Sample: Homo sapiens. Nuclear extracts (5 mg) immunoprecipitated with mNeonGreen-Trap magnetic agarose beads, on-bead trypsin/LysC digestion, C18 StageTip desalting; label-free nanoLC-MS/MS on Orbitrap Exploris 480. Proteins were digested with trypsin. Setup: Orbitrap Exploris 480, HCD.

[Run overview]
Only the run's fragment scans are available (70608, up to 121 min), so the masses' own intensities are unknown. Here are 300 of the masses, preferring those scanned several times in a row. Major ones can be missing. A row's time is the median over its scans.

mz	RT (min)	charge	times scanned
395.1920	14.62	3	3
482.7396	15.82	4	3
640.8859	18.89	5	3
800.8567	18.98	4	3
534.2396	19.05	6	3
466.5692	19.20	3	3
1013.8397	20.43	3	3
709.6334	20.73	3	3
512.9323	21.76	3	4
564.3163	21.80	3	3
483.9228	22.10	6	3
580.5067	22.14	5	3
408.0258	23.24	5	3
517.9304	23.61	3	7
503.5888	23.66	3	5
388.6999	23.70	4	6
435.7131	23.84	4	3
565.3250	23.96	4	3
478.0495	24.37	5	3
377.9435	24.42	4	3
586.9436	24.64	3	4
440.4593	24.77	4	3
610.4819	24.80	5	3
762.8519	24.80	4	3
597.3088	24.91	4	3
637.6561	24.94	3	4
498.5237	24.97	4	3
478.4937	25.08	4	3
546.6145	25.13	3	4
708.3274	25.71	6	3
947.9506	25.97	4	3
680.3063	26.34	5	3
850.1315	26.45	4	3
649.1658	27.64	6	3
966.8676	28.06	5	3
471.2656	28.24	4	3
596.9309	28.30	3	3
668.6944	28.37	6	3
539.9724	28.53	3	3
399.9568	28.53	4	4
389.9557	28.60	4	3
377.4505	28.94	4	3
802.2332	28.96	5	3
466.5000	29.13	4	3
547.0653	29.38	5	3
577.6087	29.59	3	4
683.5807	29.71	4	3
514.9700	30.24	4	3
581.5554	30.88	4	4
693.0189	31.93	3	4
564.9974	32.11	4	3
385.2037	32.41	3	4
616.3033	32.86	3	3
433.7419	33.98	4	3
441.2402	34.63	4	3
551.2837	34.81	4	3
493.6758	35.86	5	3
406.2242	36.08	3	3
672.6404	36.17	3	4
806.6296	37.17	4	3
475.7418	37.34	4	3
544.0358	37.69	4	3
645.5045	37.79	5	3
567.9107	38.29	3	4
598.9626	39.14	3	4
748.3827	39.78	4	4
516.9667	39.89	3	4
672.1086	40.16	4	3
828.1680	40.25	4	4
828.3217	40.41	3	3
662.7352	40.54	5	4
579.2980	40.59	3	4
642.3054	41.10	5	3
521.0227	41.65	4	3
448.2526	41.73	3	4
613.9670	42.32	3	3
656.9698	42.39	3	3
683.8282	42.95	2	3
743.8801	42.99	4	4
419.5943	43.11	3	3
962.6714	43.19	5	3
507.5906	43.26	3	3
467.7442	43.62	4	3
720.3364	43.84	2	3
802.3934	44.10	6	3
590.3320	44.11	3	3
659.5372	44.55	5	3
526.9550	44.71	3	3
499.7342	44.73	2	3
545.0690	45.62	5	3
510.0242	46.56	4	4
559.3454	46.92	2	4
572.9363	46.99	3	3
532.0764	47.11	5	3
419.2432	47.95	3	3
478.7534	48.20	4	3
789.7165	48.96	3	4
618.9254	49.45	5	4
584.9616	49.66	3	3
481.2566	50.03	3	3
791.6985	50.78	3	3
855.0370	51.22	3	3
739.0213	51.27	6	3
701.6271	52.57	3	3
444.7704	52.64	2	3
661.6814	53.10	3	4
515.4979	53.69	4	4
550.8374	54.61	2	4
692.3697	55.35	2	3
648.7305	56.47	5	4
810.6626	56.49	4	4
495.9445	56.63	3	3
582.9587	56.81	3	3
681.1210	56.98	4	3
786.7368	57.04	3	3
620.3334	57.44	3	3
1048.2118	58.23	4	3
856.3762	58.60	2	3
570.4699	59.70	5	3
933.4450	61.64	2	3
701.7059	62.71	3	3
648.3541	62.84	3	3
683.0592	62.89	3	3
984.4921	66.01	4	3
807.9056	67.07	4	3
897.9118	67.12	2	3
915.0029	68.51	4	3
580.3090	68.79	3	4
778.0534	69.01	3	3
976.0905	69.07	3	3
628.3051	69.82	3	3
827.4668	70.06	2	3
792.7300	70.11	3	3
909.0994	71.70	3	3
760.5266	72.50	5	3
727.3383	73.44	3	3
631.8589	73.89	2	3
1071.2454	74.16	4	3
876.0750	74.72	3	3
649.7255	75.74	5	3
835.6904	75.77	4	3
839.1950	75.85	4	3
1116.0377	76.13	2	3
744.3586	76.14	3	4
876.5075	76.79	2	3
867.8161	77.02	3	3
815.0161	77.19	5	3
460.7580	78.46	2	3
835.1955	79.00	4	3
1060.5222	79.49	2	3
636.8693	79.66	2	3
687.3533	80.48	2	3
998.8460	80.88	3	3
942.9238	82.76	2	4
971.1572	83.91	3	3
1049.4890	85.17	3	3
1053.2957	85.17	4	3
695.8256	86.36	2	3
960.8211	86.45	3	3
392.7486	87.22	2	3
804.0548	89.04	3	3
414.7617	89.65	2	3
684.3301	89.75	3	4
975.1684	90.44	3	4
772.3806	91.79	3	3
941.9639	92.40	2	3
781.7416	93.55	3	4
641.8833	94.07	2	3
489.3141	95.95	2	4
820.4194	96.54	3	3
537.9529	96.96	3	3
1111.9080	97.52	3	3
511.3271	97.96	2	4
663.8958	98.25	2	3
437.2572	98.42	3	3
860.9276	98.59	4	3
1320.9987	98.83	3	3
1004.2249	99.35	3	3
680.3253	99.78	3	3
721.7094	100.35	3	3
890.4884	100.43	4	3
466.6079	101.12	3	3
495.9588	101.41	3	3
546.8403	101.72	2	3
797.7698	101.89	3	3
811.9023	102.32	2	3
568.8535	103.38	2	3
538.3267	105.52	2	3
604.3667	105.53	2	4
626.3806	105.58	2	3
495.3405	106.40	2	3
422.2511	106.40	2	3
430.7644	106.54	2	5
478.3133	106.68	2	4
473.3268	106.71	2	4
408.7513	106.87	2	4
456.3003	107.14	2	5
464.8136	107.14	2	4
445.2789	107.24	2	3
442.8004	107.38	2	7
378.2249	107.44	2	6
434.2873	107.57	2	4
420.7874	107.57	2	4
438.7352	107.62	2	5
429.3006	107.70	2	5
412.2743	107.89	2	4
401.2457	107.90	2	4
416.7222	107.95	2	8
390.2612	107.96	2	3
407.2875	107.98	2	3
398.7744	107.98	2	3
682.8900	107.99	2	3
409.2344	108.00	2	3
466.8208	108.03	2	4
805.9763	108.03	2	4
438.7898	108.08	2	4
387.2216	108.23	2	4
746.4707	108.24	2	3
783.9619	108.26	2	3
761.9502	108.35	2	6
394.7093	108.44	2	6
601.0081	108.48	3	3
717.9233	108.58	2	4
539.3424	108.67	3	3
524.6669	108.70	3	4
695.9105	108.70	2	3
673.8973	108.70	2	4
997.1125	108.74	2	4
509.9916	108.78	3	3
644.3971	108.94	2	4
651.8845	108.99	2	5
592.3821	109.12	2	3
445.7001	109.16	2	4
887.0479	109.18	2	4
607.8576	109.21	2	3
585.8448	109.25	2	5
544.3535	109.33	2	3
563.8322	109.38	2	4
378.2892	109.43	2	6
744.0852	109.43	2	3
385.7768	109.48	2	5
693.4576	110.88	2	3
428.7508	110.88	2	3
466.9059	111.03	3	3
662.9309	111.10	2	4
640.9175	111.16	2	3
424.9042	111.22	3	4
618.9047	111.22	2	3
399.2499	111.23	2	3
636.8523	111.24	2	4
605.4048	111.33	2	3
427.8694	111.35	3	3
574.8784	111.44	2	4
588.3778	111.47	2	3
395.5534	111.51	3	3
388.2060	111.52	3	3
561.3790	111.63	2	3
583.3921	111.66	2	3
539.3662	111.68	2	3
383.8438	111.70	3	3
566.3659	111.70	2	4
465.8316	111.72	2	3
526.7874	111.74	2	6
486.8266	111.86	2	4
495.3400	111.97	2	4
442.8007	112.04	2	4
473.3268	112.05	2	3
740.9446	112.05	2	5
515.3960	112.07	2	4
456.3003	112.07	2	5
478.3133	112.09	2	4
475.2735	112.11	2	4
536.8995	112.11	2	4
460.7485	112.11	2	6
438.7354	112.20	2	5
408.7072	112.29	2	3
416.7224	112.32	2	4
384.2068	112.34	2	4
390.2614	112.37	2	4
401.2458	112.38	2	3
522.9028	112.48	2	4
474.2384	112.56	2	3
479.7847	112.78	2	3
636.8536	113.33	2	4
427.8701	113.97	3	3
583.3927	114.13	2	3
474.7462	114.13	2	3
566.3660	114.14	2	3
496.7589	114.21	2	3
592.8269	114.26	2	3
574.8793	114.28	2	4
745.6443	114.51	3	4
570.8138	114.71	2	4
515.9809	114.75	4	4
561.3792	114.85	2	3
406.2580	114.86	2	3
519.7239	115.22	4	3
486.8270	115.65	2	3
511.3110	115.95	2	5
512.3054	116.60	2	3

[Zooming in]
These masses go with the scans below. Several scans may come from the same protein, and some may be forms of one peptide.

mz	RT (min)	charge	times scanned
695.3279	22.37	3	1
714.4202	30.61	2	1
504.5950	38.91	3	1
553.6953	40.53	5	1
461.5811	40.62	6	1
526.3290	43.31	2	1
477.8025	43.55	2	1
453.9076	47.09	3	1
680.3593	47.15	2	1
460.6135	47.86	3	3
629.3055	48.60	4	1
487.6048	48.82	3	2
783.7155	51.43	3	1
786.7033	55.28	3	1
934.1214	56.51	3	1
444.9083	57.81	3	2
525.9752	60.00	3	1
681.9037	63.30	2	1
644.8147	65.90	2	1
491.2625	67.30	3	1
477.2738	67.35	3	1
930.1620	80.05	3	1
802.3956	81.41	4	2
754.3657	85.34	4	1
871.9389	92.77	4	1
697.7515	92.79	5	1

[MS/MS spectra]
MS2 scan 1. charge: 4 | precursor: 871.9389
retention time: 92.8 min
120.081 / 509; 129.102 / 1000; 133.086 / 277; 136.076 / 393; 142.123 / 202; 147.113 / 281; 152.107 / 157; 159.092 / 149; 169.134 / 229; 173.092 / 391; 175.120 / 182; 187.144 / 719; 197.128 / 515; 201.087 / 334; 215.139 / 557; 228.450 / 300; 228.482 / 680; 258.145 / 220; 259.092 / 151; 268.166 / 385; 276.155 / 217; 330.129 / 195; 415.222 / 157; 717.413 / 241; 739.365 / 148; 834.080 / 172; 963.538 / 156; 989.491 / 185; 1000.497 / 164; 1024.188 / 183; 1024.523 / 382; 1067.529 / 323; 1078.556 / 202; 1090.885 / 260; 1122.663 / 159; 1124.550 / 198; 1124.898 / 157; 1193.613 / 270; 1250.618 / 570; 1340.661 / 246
Peaks accounted for:
- 129.102: y1-H2O
- 187.144: a2
- 1250.618: y21^2
- 215.139: b2
- 197.128: b2-H2O
- 120.081: imm F
- 173.092: int(TA)
- 268.166: b3-H2O
- 1024.523: y26^3 M+1
- 201.087: int(AE)
- 147.113: y1
- 1193.613: y10
- 1090.885: y28^3
- 1340.661: y11
- 717.413: y6
- 258.145: y2-H2O
- 276.155: y2
- 1124.550: y29^3
- 330.129: int(EAE)
- 989.491: y17^2
- 1024.188: y26^3
- 834.080: y21^3
- 1000.497: y25^3
- 415.222: b4
- 963.538: y8
- 259.092: int(EE)
- 739.365: y12^2
Best candidate: LTAEAEELKPFFMKEVGSHFDDFVTNLIEK
How sure: 90%
Protein: Sterol O-acyltransferase 1 (SOAT1, P35610)

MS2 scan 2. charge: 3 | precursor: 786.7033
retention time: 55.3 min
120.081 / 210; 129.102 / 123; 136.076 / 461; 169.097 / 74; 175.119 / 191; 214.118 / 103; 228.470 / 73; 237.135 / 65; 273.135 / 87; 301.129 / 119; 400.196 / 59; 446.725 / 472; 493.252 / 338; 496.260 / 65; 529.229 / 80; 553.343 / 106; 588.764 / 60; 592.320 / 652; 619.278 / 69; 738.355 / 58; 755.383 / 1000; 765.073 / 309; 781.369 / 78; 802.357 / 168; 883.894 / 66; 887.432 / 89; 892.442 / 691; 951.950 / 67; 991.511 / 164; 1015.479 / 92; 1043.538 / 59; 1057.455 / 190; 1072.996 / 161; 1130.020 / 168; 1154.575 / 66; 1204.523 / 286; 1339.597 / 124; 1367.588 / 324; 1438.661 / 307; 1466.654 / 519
Peaks accounted for:
- 755.383: y6
- 892.442: y7
- 592.320: y5
- 1466.654: b12
- 446.725: y7^2
- 136.076: imm Y
- 493.252: y4
- 1367.588: b11
- 1438.661: a12
- 1204.523: b10
- 120.081: imm F
- 175.119: y1
- 1057.455: b9
- 1130.020: y18^2
- 802.357: b13^2
- 991.511: y8
- 1072.996: y17^2
- 1339.597: a11
- 301.129: int(HY)
- 214.118: b2
- 1015.479: y16^2
- 273.135: int(HY-CO)
- 529.229: b9^2
- 883.894: b14^2
- 1154.575: y9
- 237.135: int(VH)
- 496.260: y8^2
- 400.196: int(YVH)
- 738.355: y6-NH3
Best candidate: VNDQEGREEFYVHYVGFNR
How sure: 99%
Protein: Histone acetyltransferase KAT8 (KAT8, Q9H7Z6)

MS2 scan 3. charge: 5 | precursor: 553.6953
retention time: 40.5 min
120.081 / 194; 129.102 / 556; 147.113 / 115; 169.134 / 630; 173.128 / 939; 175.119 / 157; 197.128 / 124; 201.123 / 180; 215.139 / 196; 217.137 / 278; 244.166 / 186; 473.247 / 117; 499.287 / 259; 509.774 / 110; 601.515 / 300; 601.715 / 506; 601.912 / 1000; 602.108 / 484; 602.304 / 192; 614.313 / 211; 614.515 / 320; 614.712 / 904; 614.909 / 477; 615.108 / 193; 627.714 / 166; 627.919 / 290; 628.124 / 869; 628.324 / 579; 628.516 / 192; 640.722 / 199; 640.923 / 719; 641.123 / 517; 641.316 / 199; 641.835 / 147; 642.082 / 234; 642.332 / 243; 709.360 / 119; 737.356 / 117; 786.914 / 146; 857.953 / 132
Peaks accounted for:
- 173.128: a2
- 129.102: y1-H2O
- 120.081: imm F
- 244.166: y2
- 201.123: b2
- 786.914: y14^2
- 857.953: y16^2
- 147.113: y1
Best candidate: SLSDTAKPHIAAPFKEEEKSPVSAPK
How sure: 60%
Protein: Krueppel-like factor 10 (KLF10, Q13118), if the peptide is right

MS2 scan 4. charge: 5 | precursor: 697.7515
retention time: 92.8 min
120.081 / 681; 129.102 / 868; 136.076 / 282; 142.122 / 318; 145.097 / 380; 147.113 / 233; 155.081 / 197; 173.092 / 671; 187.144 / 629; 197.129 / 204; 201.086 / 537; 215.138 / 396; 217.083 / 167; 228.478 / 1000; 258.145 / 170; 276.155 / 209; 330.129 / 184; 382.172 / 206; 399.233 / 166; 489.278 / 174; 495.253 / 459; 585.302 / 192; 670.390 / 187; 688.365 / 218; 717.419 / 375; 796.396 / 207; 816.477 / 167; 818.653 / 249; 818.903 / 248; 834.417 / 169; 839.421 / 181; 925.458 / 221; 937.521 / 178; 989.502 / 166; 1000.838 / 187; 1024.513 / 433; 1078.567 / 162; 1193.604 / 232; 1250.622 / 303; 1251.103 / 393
Same neutral mass as scan 1, in a different charge state and at about the same time. Shared peaks include scan 1's b2, y1, y2, y6, y10, y17^2 and y21^2.
Peaks accounted for:
- 129.102: y1-H2O
- 120.081: imm F
- 187.144: a2
- 215.138: b2
- 717.419: y6
- 1250.622: y21^2
- 147.113: y1
- 1193.604: y10
- 925.458: y16^2
- 276.155: y2
- 197.129: b2-H2O
- 330.129: int(EAE)
- 839.421: b8-H2O
- 258.145: y2-H2O
- 816.477: y7
- 989.502: y17^2
- 1078.567: y9
Best candidate: LTAEAEELKPFFMKEVGSHFDDFVTNLIEK
How sure: 90%
Protein: Sterol O-acyltransferase 1 (SOAT1, P35610)

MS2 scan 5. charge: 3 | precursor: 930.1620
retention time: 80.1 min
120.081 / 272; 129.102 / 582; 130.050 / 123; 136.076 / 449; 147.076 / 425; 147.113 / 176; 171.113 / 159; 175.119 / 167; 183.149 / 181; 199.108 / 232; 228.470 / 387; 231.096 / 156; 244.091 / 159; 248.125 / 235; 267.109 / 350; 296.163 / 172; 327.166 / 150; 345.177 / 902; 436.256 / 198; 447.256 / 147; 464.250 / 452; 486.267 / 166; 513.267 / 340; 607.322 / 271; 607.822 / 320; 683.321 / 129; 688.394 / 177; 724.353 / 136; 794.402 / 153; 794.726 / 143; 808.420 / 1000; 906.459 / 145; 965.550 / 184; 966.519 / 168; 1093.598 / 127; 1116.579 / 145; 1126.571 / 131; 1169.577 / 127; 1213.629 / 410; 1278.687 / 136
Peaks accounted for:
- 808.420: y8
- 345.177: y3
- 464.250: int(PPTPA)
- 147.076: y1
- 513.267: y5
- 248.125: y2
- 436.256: b4-NH3
- 296.163: int(PPT)
- 231.096: y2-NH3
- 327.166: y3-H2O
- 1126.571: b9
- 130.050: y1-NH3
Best candidate: KLPNWQMEVSKLNDIALPPTPAPTQ
How sure: 90%
Protein: Krueppel-like factor 10 (KLF10, Q13118)

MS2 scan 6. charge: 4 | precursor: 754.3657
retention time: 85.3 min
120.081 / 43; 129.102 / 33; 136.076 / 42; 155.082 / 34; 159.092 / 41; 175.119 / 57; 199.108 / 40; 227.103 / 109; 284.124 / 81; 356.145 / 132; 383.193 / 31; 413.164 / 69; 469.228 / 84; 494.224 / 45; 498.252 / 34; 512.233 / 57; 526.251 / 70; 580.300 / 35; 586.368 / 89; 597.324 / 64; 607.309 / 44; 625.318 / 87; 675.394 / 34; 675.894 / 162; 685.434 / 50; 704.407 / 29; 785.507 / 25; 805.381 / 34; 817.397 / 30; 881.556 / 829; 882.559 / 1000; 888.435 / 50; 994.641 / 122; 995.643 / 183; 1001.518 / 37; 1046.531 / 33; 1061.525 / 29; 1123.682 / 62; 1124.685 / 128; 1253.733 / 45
Peaks accounted for:
- 120.081: imm F
- 136.076: imm Y
- 159.092: imm W
- 129.102: y1-H2O
- 1061.525: y9
Best candidate: IHIGNYEIDAWYFSPFPEDYGKQPK
How sure: 60%
Protein: Histone acetyltransferase KAT8 (KAT8, Q9H7Z6), if the peptide is right
Probably mixed in: VGPEELPVVGQLLR (2+, m/z 753.44): y1 175.119, b4 383.193, b5 512.233, y5 586.368, b6 625.318, y6 685.434, y8 881.556, y9 994.641, y10 1123.682

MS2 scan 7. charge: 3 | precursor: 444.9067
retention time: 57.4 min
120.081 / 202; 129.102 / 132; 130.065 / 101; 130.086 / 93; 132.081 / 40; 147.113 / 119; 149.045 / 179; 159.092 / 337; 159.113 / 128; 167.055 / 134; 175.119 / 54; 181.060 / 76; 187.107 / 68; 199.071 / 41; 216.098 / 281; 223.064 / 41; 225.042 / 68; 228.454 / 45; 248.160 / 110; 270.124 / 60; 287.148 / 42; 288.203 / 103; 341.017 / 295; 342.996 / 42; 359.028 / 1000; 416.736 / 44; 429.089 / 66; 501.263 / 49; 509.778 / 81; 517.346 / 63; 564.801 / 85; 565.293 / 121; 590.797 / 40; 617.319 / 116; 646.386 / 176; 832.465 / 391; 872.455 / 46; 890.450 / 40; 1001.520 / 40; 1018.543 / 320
Peaks accounted for:
- 832.465: y6
- 159.092: imm W
- 1018.543: y7
- 216.098: int(SQ)
- 646.386: y5
- 129.102: y1-H2O
- 159.113: a2
- 565.293: y8-NH3^2
- 147.113: y1
- 617.319: y9^2
- 248.160: y2
- 130.086: y1-NH3
- 564.801: y8-H2O^2
- 509.778: y7^2
- 187.107: b2
- 517.346: y4
- 501.263: y7-NH3^2
- 416.736: y6^2
- 1001.520: y7-NH3
Best candidate: VSQWWERLTK
How sure: 99%
Protein: Very-long-chain (3R)-3-hydroxyacyl-CoA dehydratase 3 (HACD3, Q9P035)

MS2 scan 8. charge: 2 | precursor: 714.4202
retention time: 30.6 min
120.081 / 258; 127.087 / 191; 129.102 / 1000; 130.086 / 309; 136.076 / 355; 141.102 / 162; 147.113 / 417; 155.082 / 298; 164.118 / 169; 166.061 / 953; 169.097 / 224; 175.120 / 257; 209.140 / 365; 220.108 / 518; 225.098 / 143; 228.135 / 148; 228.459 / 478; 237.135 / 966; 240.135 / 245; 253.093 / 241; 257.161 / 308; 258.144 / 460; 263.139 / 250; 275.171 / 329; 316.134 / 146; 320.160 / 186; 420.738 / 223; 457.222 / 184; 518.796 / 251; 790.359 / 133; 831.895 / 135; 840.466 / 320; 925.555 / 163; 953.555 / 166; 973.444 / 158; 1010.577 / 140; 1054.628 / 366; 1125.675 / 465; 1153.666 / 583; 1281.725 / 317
Peaks accounted for:
- 129.102: y1-H2O
- 1153.666: b10
- 1125.675: a10
- 258.144: y2-NH3
- 147.113: y1
- 275.171: y2
- 840.466: b7
- 1281.725: b11
- 130.086: y1-NH3
- 257.161: y2-H2O
- 518.796: b9-H2O^2
- 420.738: b7^2
- 953.555: b8
- 925.555: a8
Best candidate: LTQRQVNITVQK
How sure: 90%
Protein: Very-long-chain (3R)-3-hydroxyacyl-CoA dehydratase 3 (HACD3, Q9P035)

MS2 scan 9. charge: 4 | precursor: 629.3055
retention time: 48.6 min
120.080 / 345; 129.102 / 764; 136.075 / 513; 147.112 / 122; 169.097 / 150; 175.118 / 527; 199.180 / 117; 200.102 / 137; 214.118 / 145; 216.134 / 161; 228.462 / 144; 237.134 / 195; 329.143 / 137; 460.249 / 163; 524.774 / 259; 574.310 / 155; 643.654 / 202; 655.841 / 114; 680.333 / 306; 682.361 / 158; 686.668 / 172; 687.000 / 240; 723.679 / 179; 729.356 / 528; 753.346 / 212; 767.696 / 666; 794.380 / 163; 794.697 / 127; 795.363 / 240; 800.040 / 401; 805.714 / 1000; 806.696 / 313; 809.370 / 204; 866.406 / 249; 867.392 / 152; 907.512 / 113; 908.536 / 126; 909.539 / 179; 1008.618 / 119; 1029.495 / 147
Relative to scan 2, the neutral mass is about 156.10 Da heavier. The peaks in common include that scan's b2 and y1. Shifted by that mass, divided by the ion's charge: that scan's y7^2 to 524.774 (y8^2 here), y8^2 to 574.310 (y9^2 here).
Peaks accounted for:
- 805.714: y19^3
- 767.696: y18^3
- 729.356: y17^3
- 175.118: y1
- 136.075: imm Y
- 120.080: imm F
- 524.774: y8^2
- 687.000: y16^3 M+1
- 643.654: y15^3
- 237.134: int(VH)
- 686.668: y16^3
- 574.310: y9^2
- 1029.495: y16^2
- 214.118: b2
- 329.143: b3
- 655.841: y10^2
Best candidate: VNDQEGREEFYVHYVGFNRR
How sure: 90%
Protein: Histone acetyltransferase KAT8 (KAT8, Q9H7Z6)

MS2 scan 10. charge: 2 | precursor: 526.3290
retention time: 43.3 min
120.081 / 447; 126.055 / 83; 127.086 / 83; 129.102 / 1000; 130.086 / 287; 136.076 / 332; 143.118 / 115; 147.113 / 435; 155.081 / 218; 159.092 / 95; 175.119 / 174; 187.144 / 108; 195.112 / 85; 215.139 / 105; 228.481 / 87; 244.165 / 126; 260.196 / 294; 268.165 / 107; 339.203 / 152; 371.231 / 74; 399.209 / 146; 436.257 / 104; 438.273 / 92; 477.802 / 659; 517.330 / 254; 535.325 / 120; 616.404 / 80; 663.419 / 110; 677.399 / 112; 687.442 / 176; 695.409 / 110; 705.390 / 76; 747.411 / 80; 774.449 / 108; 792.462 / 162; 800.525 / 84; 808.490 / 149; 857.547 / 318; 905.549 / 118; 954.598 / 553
Peaks accounted for:
- 129.102: y1-H2O
- 477.802: y9^2
- 954.598: y9
- 147.113: y1
- 857.547: y8
- 260.196: y2
- 130.086: y1-NH3
- 517.330: y4
- 155.081: int(PG)
- 687.442: y6
- 792.462: b8
- 339.203: int(PGLA)
- 535.325: b6
- 905.549: b9
- 663.419: b7
- 774.449: b8-H2O
- 268.165: int(PGL)
- 436.257: b5
- 438.273: int(PGLAV)
- 195.112: b2
- 800.525: y7
- 127.086: int(PG-CO)
- 616.404: y5
- 371.231: y3-H2O
Best candidate: PPGLAVKELK
How sure: 99%
Protein: Large ribosomal subunit protein eL38 (RPL38, P63173)

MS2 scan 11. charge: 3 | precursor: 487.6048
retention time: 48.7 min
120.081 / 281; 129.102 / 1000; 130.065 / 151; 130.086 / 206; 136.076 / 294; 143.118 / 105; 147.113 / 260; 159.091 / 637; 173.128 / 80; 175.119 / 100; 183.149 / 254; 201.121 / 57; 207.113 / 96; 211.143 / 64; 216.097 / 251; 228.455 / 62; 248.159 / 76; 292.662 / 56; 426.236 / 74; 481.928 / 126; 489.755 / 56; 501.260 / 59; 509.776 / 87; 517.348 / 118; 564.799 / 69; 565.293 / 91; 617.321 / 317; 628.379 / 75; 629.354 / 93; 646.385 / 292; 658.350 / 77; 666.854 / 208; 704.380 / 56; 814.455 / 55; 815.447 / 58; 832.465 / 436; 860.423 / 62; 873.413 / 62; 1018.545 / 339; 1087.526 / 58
Against scan 7, this peptide measures about 128.09 Da heavier. Recurring here: that scan's y1, y2, y4, y5, y6, y7, y7^2 and y9^2.
Peaks accounted for:
- 129.102: y1-H2O
- 159.091: imm W
- 832.465: y6
- 1018.545: y7
- 617.321: y9^2
- 646.385: y5
- 147.113: y1
- 216.097: int(SQ)
- 666.854: y10^2
- 130.086: y1-NH3
- 481.928: p-NH3^3
- 517.348: y4
- 565.293: y8-NH3^2
- 509.776: y7^2
- 248.159: y2
- 628.379: y5-H2O
- 426.236: b4-NH3
- 564.799: y8-H2O^2
- 211.143: b2-NH3
- 501.260: y7-NH3^2
- 815.447: y6-NH3
- 814.455: y6-H2O
Best candidate: KVSQWWERLTK
How sure: 99%
Protein: Very-long-chain (3R)-3-hydroxyacyl-CoA dehydratase 3 (HACD3, Q9P035)

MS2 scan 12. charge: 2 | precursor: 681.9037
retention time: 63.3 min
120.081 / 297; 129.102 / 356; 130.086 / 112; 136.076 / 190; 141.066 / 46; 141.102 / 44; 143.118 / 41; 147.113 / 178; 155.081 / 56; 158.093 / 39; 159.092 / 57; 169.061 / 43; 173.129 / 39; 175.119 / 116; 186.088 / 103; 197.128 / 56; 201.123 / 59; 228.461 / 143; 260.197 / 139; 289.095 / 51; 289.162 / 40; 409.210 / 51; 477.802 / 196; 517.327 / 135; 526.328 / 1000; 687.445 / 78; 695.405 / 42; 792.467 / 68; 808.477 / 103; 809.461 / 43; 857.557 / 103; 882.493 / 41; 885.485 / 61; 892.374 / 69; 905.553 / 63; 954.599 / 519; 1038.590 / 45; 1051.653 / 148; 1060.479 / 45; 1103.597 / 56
Compared with scan 10, this peptide measures about 311.15 Da heavier. Shared peaks include that scan's y1, y2, y4, y6, y8, y9 and y9^2. Moved by the same mass: scan 10's b8 to 1103.597 (b11 here).
Peaks accounted for:
- 526.328: y10^2
- 954.599: y9
- 129.102: y1-H2O
- 477.802: y9^2
- 147.113: y1
- 1051.653: y10
- 260.197: y2
- 517.327: y4
- 130.086: y1-NH3
- 857.557: y8
- 687.445: y6
- 201.123: int(SL)
- 1103.597: b11
- 155.081: int(PG)
- 409.210: b4
- 173.129: int(SL-CO)
Best candidate: (pyro)-QSLPPGLAVKELK
How sure: 99%
Protein: Large ribosomal subunit protein eL38 (RPL38, P63173)

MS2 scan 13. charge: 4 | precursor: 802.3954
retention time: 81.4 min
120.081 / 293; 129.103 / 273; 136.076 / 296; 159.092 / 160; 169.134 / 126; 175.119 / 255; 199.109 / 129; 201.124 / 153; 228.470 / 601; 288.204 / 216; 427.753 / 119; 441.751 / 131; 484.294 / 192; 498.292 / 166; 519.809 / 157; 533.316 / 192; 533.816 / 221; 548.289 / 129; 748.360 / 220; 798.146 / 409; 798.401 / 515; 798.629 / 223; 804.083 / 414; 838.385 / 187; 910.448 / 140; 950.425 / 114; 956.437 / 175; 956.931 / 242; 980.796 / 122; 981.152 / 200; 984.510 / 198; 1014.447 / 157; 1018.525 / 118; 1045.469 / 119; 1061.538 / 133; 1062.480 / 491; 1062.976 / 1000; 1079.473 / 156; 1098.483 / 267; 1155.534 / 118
Peaks accounted for:
- 1062.976: y17^2 M+1
- 798.401: p-NH3^4 M+1
- 1062.480: y17^2
- 798.146: p-NH3^4
- 120.081: imm F
- 175.119: y1
- 956.931: y15^2 M+1
- 533.816: b9-NH3^2
- 748.360: y6
- 288.204: y2
- 533.316: b9-H2O^2
- 956.437: y15^2
- 498.292: b8-NH3^2
- 159.092: imm W
- 1079.473: y9
- 441.751: b7-NH3^2
- 548.289: y4
- 950.425: y8
Best candidate: QEKRPLFLAPDFDRWLDESDAEMELR
How sure: 90%
Protein: Very-long-chain (3R)-3-hydroxyacyl-CoA dehydratase 3 (HACD3, Q9P035)

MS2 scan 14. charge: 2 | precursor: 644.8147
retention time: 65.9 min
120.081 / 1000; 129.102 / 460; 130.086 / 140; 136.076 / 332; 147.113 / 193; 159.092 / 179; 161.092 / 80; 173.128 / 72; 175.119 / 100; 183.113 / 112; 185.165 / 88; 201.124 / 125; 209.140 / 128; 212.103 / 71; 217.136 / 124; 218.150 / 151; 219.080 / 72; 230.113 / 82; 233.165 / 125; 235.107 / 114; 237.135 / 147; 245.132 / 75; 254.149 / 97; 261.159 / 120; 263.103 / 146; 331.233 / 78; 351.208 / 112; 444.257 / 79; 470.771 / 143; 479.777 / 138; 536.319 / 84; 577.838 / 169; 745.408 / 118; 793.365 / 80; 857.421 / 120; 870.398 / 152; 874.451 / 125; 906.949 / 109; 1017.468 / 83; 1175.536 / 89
Peaks accounted for:
- 120.081: imm F
- 129.102: y1-H2O
- 136.076: imm Y
- 147.113: y1
- 870.398: y8
- 218.150: y2
- 130.086: y1-NH3
- 201.124: b2
- 183.113: b2-H2O
- 254.149: b3-H2O
- 1175.536: y11
- 1017.468: y9
- 173.128: a2
Best candidate: ISAFGYLECSAK
How sure: 99%
Protein: Rho-related GTP-binding protein RhoC (RHOC, P08134)

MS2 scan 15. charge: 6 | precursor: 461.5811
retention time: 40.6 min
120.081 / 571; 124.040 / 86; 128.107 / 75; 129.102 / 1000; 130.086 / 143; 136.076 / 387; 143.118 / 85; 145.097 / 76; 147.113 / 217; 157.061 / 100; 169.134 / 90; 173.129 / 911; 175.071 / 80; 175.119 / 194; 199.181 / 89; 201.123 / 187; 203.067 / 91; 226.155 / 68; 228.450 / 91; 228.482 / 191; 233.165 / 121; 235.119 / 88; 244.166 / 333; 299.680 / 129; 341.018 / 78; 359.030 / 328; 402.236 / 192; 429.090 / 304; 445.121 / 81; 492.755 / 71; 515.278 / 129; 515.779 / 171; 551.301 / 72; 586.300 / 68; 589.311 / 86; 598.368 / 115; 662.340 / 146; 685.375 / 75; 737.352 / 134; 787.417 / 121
Peaks accounted for:
- 129.102: y1-H2O
- 173.129: a2
- 120.081: imm F
- 244.166: y2
- 147.113: y1
- 402.236: y4
- 201.123: b2
- 130.086: y1-NH3
- 299.680: y6^2
- 226.155: y2-H2O
Best candidate: SLSDTAKPHIAAPFKEEEKSPVSAPK
How sure: 60%
Protein: Krueppel-like factor 10 (KLF10, Q13118), if the peptide is right

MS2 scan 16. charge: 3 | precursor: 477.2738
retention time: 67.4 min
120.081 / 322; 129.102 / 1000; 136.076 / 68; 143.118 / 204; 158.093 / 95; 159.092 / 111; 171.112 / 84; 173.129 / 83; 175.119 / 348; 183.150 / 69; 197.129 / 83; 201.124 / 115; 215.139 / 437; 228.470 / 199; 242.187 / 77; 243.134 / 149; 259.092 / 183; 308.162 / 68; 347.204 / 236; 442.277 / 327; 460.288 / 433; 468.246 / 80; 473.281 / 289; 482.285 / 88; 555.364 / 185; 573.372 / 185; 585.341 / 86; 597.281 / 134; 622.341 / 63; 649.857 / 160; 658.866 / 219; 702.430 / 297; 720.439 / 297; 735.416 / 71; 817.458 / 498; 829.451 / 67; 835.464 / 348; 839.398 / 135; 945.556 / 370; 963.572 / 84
Peaks accounted for: no assignments
Best candidate: unidentified

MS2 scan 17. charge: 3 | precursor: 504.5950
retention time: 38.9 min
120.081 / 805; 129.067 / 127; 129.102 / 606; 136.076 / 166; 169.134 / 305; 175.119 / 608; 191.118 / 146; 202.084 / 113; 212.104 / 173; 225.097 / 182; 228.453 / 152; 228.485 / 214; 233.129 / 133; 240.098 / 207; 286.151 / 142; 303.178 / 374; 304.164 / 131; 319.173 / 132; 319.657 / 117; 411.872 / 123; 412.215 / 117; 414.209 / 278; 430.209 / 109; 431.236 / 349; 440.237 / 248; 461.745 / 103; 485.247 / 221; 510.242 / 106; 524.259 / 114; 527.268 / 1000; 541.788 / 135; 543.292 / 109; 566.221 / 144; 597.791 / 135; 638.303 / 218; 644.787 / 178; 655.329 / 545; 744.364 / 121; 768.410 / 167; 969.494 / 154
Peaks accounted for: no assignments
Best candidate: unknown

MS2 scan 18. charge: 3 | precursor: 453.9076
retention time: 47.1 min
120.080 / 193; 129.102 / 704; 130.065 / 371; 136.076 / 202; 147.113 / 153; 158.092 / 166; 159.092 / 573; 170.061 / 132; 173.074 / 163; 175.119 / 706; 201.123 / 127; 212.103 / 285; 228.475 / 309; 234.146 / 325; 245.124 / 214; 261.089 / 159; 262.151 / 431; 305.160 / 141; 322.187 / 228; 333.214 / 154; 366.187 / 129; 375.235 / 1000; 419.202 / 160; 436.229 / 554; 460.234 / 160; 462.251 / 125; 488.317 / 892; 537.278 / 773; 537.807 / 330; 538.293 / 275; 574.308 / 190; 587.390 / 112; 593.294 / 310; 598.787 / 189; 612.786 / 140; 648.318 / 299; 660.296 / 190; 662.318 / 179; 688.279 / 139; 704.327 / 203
Peaks accounted for:
- 129.102: y1-H2O
- 159.092: imm W
- 234.146: y2
- 593.294: y5
- 704.327: y6-NH3
- 598.787: b10-NH3^2
- 333.214: y3
- 147.113: y1
- 462.251: y4
Best candidate: KLPNWQMEVSK
How sure: 99%
Protein: Krueppel-like factor 10 (KLF10, Q13118)

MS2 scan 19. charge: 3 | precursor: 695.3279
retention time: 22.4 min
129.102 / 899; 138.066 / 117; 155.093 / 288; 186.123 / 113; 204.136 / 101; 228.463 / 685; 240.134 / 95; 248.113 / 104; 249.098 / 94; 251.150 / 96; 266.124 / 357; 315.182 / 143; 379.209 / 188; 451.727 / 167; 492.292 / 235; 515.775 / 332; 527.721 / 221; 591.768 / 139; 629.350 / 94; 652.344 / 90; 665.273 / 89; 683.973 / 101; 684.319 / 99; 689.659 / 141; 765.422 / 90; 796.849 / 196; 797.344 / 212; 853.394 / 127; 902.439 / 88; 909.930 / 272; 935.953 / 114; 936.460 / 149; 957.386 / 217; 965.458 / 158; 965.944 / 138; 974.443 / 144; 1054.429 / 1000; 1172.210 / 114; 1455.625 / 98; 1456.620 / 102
Peaks accounted for:
- 129.102: y1-H2O
- 266.124: b2
- 909.930: y16^2
- 492.292: b4
- 797.344: y14^2 M+1
- 796.849: y14^2
- 379.209: b3
- 965.458: y17-NH3^2
- 315.182: b5^2
- 689.659: p-NH3^3
- 853.394: y15^2
- 186.123: y2-H2O
- 248.113: b2-H2O
- 1456.620: y13 M+1
- 204.136: y2
- 1455.625: y13
- 629.350: b5
- 249.098: b2-NH3
Best candidate: HQLIHTEEKPFQCGECGK
How sure: 90%
Protein: Zinc finger protein 517 (ZNF517, Q6ZMY9)

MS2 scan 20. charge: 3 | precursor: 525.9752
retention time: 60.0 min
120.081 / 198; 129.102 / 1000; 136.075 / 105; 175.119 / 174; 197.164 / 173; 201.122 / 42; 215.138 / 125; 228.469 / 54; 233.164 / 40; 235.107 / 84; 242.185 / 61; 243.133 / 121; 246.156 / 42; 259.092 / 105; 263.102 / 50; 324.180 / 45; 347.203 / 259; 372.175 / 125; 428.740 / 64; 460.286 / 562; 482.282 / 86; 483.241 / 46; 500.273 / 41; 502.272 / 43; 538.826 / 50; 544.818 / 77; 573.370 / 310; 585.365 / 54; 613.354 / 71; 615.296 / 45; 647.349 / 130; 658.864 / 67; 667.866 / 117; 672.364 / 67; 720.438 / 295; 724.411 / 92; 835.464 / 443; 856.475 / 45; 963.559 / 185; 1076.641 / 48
Peaks accounted for:
- 460.286: y4
- 835.464: y7
- 573.370: y5
- 720.438: y6
- 347.203: y3
- 120.081: imm F
- 963.559: y8
- 175.119: y1
- 372.175: int(IEE)
- 215.138: int(LT)
- 243.133: int(IE)
- 667.866: y11^2
- 259.092: int(EE)
- 724.411: y12^2
- 482.282: y8^2
- 235.107: int(DF-CO)
- 613.354: b5
- 658.864: y11-H2O^2
- 428.740: b7^2
- 242.185: b2
- 263.102: int(DF)
- 538.826: y9^2
- 1076.641: y9
- 483.241: b4-NH3
- 856.475: b7
- 502.272: b8^2
- 246.156: y2
- 500.273: b4
Best candidate: KIEEIKDFLLTAR
How sure: 99%
Protein: Large ribosomal subunit protein eL38 (RPL38, P63173)

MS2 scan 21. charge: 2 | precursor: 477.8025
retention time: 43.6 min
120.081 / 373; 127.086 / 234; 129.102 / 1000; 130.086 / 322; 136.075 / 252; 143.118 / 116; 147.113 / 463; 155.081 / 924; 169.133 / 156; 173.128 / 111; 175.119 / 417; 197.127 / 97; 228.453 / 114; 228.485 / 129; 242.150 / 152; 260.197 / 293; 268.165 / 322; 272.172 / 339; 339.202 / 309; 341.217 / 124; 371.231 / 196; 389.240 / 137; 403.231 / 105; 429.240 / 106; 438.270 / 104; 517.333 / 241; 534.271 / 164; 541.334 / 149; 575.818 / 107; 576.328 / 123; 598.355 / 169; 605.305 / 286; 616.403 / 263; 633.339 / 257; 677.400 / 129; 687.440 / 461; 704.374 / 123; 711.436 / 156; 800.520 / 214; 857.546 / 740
Compared with scan 10, the neutral mass is about 97.05 Da lighter. The peaks in common include scan 10's y1, y2, y4, y5, y6, y7 and y8. Moved by the same mass: that scan's b5 to 339.202 (b4 here), b6 to 438.270 (b5 here).
Peaks accounted for:
- 129.102: y1-H2O
- 155.081: b2
- 857.546: y8
- 147.113: y1
- 687.440: y6
- 268.165: b3
- 130.086: y1-NH3
- 339.202: b4
- 260.197: y2
- 616.403: y5
- 517.333: y4
- 127.086: a2
- 800.520: y7
- 371.231: y3-H2O
- 242.150: int(GLA)
- 389.240: y3
- 677.400: b7-H2O
- 341.217: int(GLAV)
- 438.270: b5
Best candidate: PGLAVKELK
How sure: 99%
Protein: Large ribosomal subunit protein eL38 (RPL38, P63173)

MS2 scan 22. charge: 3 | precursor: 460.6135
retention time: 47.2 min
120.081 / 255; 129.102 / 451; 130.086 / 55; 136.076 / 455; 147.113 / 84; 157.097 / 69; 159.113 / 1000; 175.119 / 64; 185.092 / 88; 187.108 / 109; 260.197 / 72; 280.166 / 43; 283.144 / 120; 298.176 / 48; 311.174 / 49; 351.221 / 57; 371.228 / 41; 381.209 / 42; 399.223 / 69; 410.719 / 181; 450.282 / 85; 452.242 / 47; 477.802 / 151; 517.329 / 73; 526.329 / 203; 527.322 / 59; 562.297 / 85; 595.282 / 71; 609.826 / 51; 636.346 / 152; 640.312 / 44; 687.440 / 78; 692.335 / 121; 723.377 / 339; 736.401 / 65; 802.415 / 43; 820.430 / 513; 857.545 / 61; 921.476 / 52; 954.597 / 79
Compared with scan 12, this peptide measures about 17.03 Da heavier. The peaks in common include that scan's y1, y2, y4, y6, y8, y9, y9^2 and y10^2.
Peaks accounted for:
- 129.102: y1-H2O
- 526.329: y10^2
- 477.802: y9^2
- 562.297: b6-H2O
- 147.113: y1
- 954.597: y9
- 687.440: y6
- 517.329: y4
- 260.197: y2
- 857.545: y8
- 351.221: y10^3
- 130.086: y1-NH3
- 311.174: b3-H2O
- 371.228: y3-H2O
Best candidate: QSLPPGLAVKELK
How sure: 99%
Protein: Large ribosomal subunit protein eL38 (RPL38, P63173)
Probably mixed in: SVYFKPSLTPSGEFRK (4+, m/z 461.50): b2 187.108, y3 450.282, y5 636.346, y6 723.377, y7 820.430, y8 921.476

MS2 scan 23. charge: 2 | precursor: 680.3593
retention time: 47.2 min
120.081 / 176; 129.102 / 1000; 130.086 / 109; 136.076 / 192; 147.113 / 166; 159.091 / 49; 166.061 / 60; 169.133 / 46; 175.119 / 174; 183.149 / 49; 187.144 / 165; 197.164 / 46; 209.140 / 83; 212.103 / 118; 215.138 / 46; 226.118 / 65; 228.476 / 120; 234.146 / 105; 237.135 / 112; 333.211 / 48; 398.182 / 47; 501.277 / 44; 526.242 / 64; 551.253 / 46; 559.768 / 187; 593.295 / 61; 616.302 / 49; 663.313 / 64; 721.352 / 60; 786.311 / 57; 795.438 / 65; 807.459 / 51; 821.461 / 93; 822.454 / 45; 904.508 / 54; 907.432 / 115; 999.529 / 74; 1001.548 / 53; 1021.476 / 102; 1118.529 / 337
The same neutral mass as scan 18, in a different charge state and at about the same time. The peaks in common include that scan's y1, y2, y3 and y5.
Peaks accounted for:
- 129.102: y1-H2O
- 1118.529: y9
- 559.768: y9^2
- 147.113: y1
- 907.432: y7
- 130.086: y1-NH3
- 234.146: y2
- 1021.476: y8
- 526.242: int(PNWQ)
- 593.295: y5
- 721.352: y6
- 159.091: imm W
- 333.211: y3
- 398.182: int(PNW)
- 551.253: y9-NH3^2
Best candidate: KLPNWQMEVSK
How sure: 99%
Protein: Krueppel-like factor 10 (KLF10, Q13118)

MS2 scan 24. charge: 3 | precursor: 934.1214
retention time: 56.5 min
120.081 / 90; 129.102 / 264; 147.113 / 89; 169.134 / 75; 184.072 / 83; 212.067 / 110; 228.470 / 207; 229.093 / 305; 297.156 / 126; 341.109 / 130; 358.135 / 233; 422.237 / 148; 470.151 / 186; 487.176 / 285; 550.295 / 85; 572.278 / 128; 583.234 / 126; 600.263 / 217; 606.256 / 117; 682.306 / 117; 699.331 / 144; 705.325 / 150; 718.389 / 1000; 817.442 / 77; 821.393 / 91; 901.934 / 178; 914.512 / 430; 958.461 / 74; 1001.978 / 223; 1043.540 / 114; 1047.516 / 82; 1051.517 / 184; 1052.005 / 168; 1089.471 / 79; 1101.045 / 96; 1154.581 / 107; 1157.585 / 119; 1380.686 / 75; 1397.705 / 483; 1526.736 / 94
Peaks accounted for:
- 718.389: y6
- 1397.705: y12
- 914.512: y8
- 229.093: b2
- 487.176: b4
- 129.102: y1-H2O
- 358.135: b3
- 1001.978: y18^2
- 600.263: b5
- 470.151: b4-NH3
- 1051.517: y19^2
- 422.237: y3
- 699.331: b6
- 341.109: b3-NH3
- 572.278: int(PAQFQ)
- 583.234: b5-NH3
- 297.156: int(PAQ)
- 1157.585: y21^2
- 682.306: b6-NH3
- 1043.540: y9
- 212.067: b2-NH3
- 1154.581: y10-NH3
- 1101.045: y20^2
- 1526.736: y13
- 120.081: imm F
- 147.113: y1
- 550.295: y4
- 817.442: y7
- 1380.686: y12-NH3
- 958.461: y17^2
Best candidate: NNEELVVSASCKEPEQEPVPAQFQK
How sure: 99%
Protein: Zinc finger protein 512 (ZNF512, Q96ME7)

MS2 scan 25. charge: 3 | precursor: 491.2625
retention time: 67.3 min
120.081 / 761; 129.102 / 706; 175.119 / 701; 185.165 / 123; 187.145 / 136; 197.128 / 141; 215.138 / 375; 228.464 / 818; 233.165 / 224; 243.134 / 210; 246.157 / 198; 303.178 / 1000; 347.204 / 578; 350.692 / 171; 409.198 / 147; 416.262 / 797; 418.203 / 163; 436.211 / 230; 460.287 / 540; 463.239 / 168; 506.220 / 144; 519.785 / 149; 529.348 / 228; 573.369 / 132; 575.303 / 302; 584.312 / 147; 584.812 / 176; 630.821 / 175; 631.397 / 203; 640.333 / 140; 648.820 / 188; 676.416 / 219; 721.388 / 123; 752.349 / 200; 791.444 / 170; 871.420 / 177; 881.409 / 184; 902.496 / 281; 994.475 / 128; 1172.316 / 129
Against scan 20, the neutral mass is about 104.14 Da lighter. Recurring here: scan 20's y1, y2, y3, y4 and y5. Moved by the same mass: that scan's b7 to 752.349 (b6 here).
Peaks accounted for:
- 120.081: imm F
- 175.119: y1
- 347.204: y3
- 460.287: y4
- 215.138: a2
- 243.134: b2
- 752.349: b6
- 246.157: y2
- 881.409: b7-H2O
- 640.333: b11-H2O^2
- 573.369: y5
- 994.475: b8-H2O
Best candidate: IEEIKDFLLTAR with an aluminium ion in place of three protons (+23.958 Da); the site is not settled
How sure: 90%
Protein: Large ribosomal subunit protein eL38 (RPL38, P63173)

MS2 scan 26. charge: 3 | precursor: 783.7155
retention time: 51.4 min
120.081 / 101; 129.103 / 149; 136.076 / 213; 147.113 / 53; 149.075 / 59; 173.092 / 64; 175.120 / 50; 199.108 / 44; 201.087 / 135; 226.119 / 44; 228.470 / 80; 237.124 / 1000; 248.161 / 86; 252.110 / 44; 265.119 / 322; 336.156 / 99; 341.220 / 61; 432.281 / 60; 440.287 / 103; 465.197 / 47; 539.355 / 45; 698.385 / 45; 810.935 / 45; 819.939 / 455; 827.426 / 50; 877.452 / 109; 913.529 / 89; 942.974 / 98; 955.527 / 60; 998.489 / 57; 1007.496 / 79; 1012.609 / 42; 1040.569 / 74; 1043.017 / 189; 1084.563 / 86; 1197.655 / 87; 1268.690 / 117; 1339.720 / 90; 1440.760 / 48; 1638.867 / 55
Peaks accounted for:
- 237.124: a2
- 819.939: y15^2
- 265.119: b2
- 136.076: imm Y
- 1043.017: y19^2
- 129.103: y1-H2O
- 201.087: int(AE)
- 1268.690: y11
- 877.452: y16^2
- 336.156: b3
- 942.974: y17^2
- 1339.720: y12
- 1197.655: y10
- 248.161: y2
- 1084.563: y9
- 1007.496: y18^2
- 173.092: int(TA)
- 955.527: y8
- 432.281: y4
- 998.489: y18-H2O^2
- 1638.867: y15
- 147.113: y1
- 827.426: y7
- 1440.760: y13
- 465.197: b4
- 810.935: y15-H2O^2
- 698.385: y6
- 199.108: int(PT)
Best candidate: TYAEMDPTTAALEKEHEAITK
How sure: 99%
Protein: Histone acetyltransferase KAT8 (KAT8, Q9H7Z6)

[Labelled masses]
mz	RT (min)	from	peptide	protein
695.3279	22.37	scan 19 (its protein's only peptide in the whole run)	HQLIHTEEKPFQCGECGK	ZNF517 (rests on one peptide)
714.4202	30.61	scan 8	LTQRQVNITVQK	HACD3
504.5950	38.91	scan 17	unknown	-
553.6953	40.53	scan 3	SLSDTAKPHIAAPFKEEEKSPVSAPK (uncertain)	KLF10, if the peptide is right
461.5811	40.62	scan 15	SLSDTAKPHIAAPFKEEEKSPVSAPK (uncertain)	KLF10, if the peptide is right
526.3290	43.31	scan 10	PPGLAVKELK	RPL38
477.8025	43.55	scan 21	PGLAVKELK	RPL38
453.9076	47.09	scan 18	KLPNWQMEVSK	KLF10
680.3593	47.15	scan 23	KLPNWQMEVSK	KLF10
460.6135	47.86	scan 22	QSLPPGLAVKELK	RPL38
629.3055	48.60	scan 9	VNDQEGREEFYVHYVGFNRR	KAT8
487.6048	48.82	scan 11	KVSQWWERLTK	HACD3
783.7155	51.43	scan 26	TYAEMDPTTAALEKEHEAITK	KAT8
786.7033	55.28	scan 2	VNDQEGREEFYVHYVGFNR	KAT8
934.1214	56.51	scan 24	NNEELVVSASCKEPEQEPVPAQFQK	ZNF512
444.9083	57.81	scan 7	VSQWWERLTK	HACD3
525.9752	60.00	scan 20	KIEEIKDFLLTAR	RPL38
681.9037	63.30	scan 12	(pyro)-QSLPPGLAVKELK	RPL38
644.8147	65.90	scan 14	ISAFGYLECSAK	RHOC
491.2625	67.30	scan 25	IEEIKDFLLTAR with an aluminium ion in place of three protons (+23.958 Da) (unlocalised)	RPL38
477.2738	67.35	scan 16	unknown	-
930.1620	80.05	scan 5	KLPNWQMEVSKLNDIALPPTPAPTQ	KLF10
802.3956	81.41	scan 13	QEKRPLFLAPDFDRWLDESDAEMELR	HACD3
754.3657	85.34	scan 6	IHIGNYEIDAWYFSPFPEDYGKQPK (uncertain)	KAT8, if the peptide is right
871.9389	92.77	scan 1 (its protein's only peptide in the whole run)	LTAEAEELKPFFMKEVGSHFDDFVTNLIEK	SOAT1 (rests on one peptide)
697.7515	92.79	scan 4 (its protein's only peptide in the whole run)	LTAEAEELKPFFMKEVGSHFDDFVTNLIEK	SOAT1 (rests on one peptide)

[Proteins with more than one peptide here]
- Scans 2, 9 and 26: 3 peptides of Histone acetyltransferase KAT8 (KAT8, Q9H7Z6). These scans cover residues 80-99 and 155-175 of its 458 residues. Scan 6 may belong here too.
- Scans 5, 18 and 23: 2 peptides of Krueppel-like factor 10 (KLF10, Q13118). These scans cover residues 456-480 of its 480 residues. Scans 3 and 15 may belong here too.
- Scans 7, 8, 11 and 13: 4 peptides of Very-long-chain (3R)-3-hydroxyacyl-CoA dehydratase 3 (HACD3, Q9P035). These scans cover residues 73-121 of its 362 residues.
- Scans 10, 12, 20, 21, 22 and 25: 5 peptides of Large ribosomal subunit protein eL38 (RPL38, P63173). These scans cover residues 4-16 and 58-70 of its 70 residues.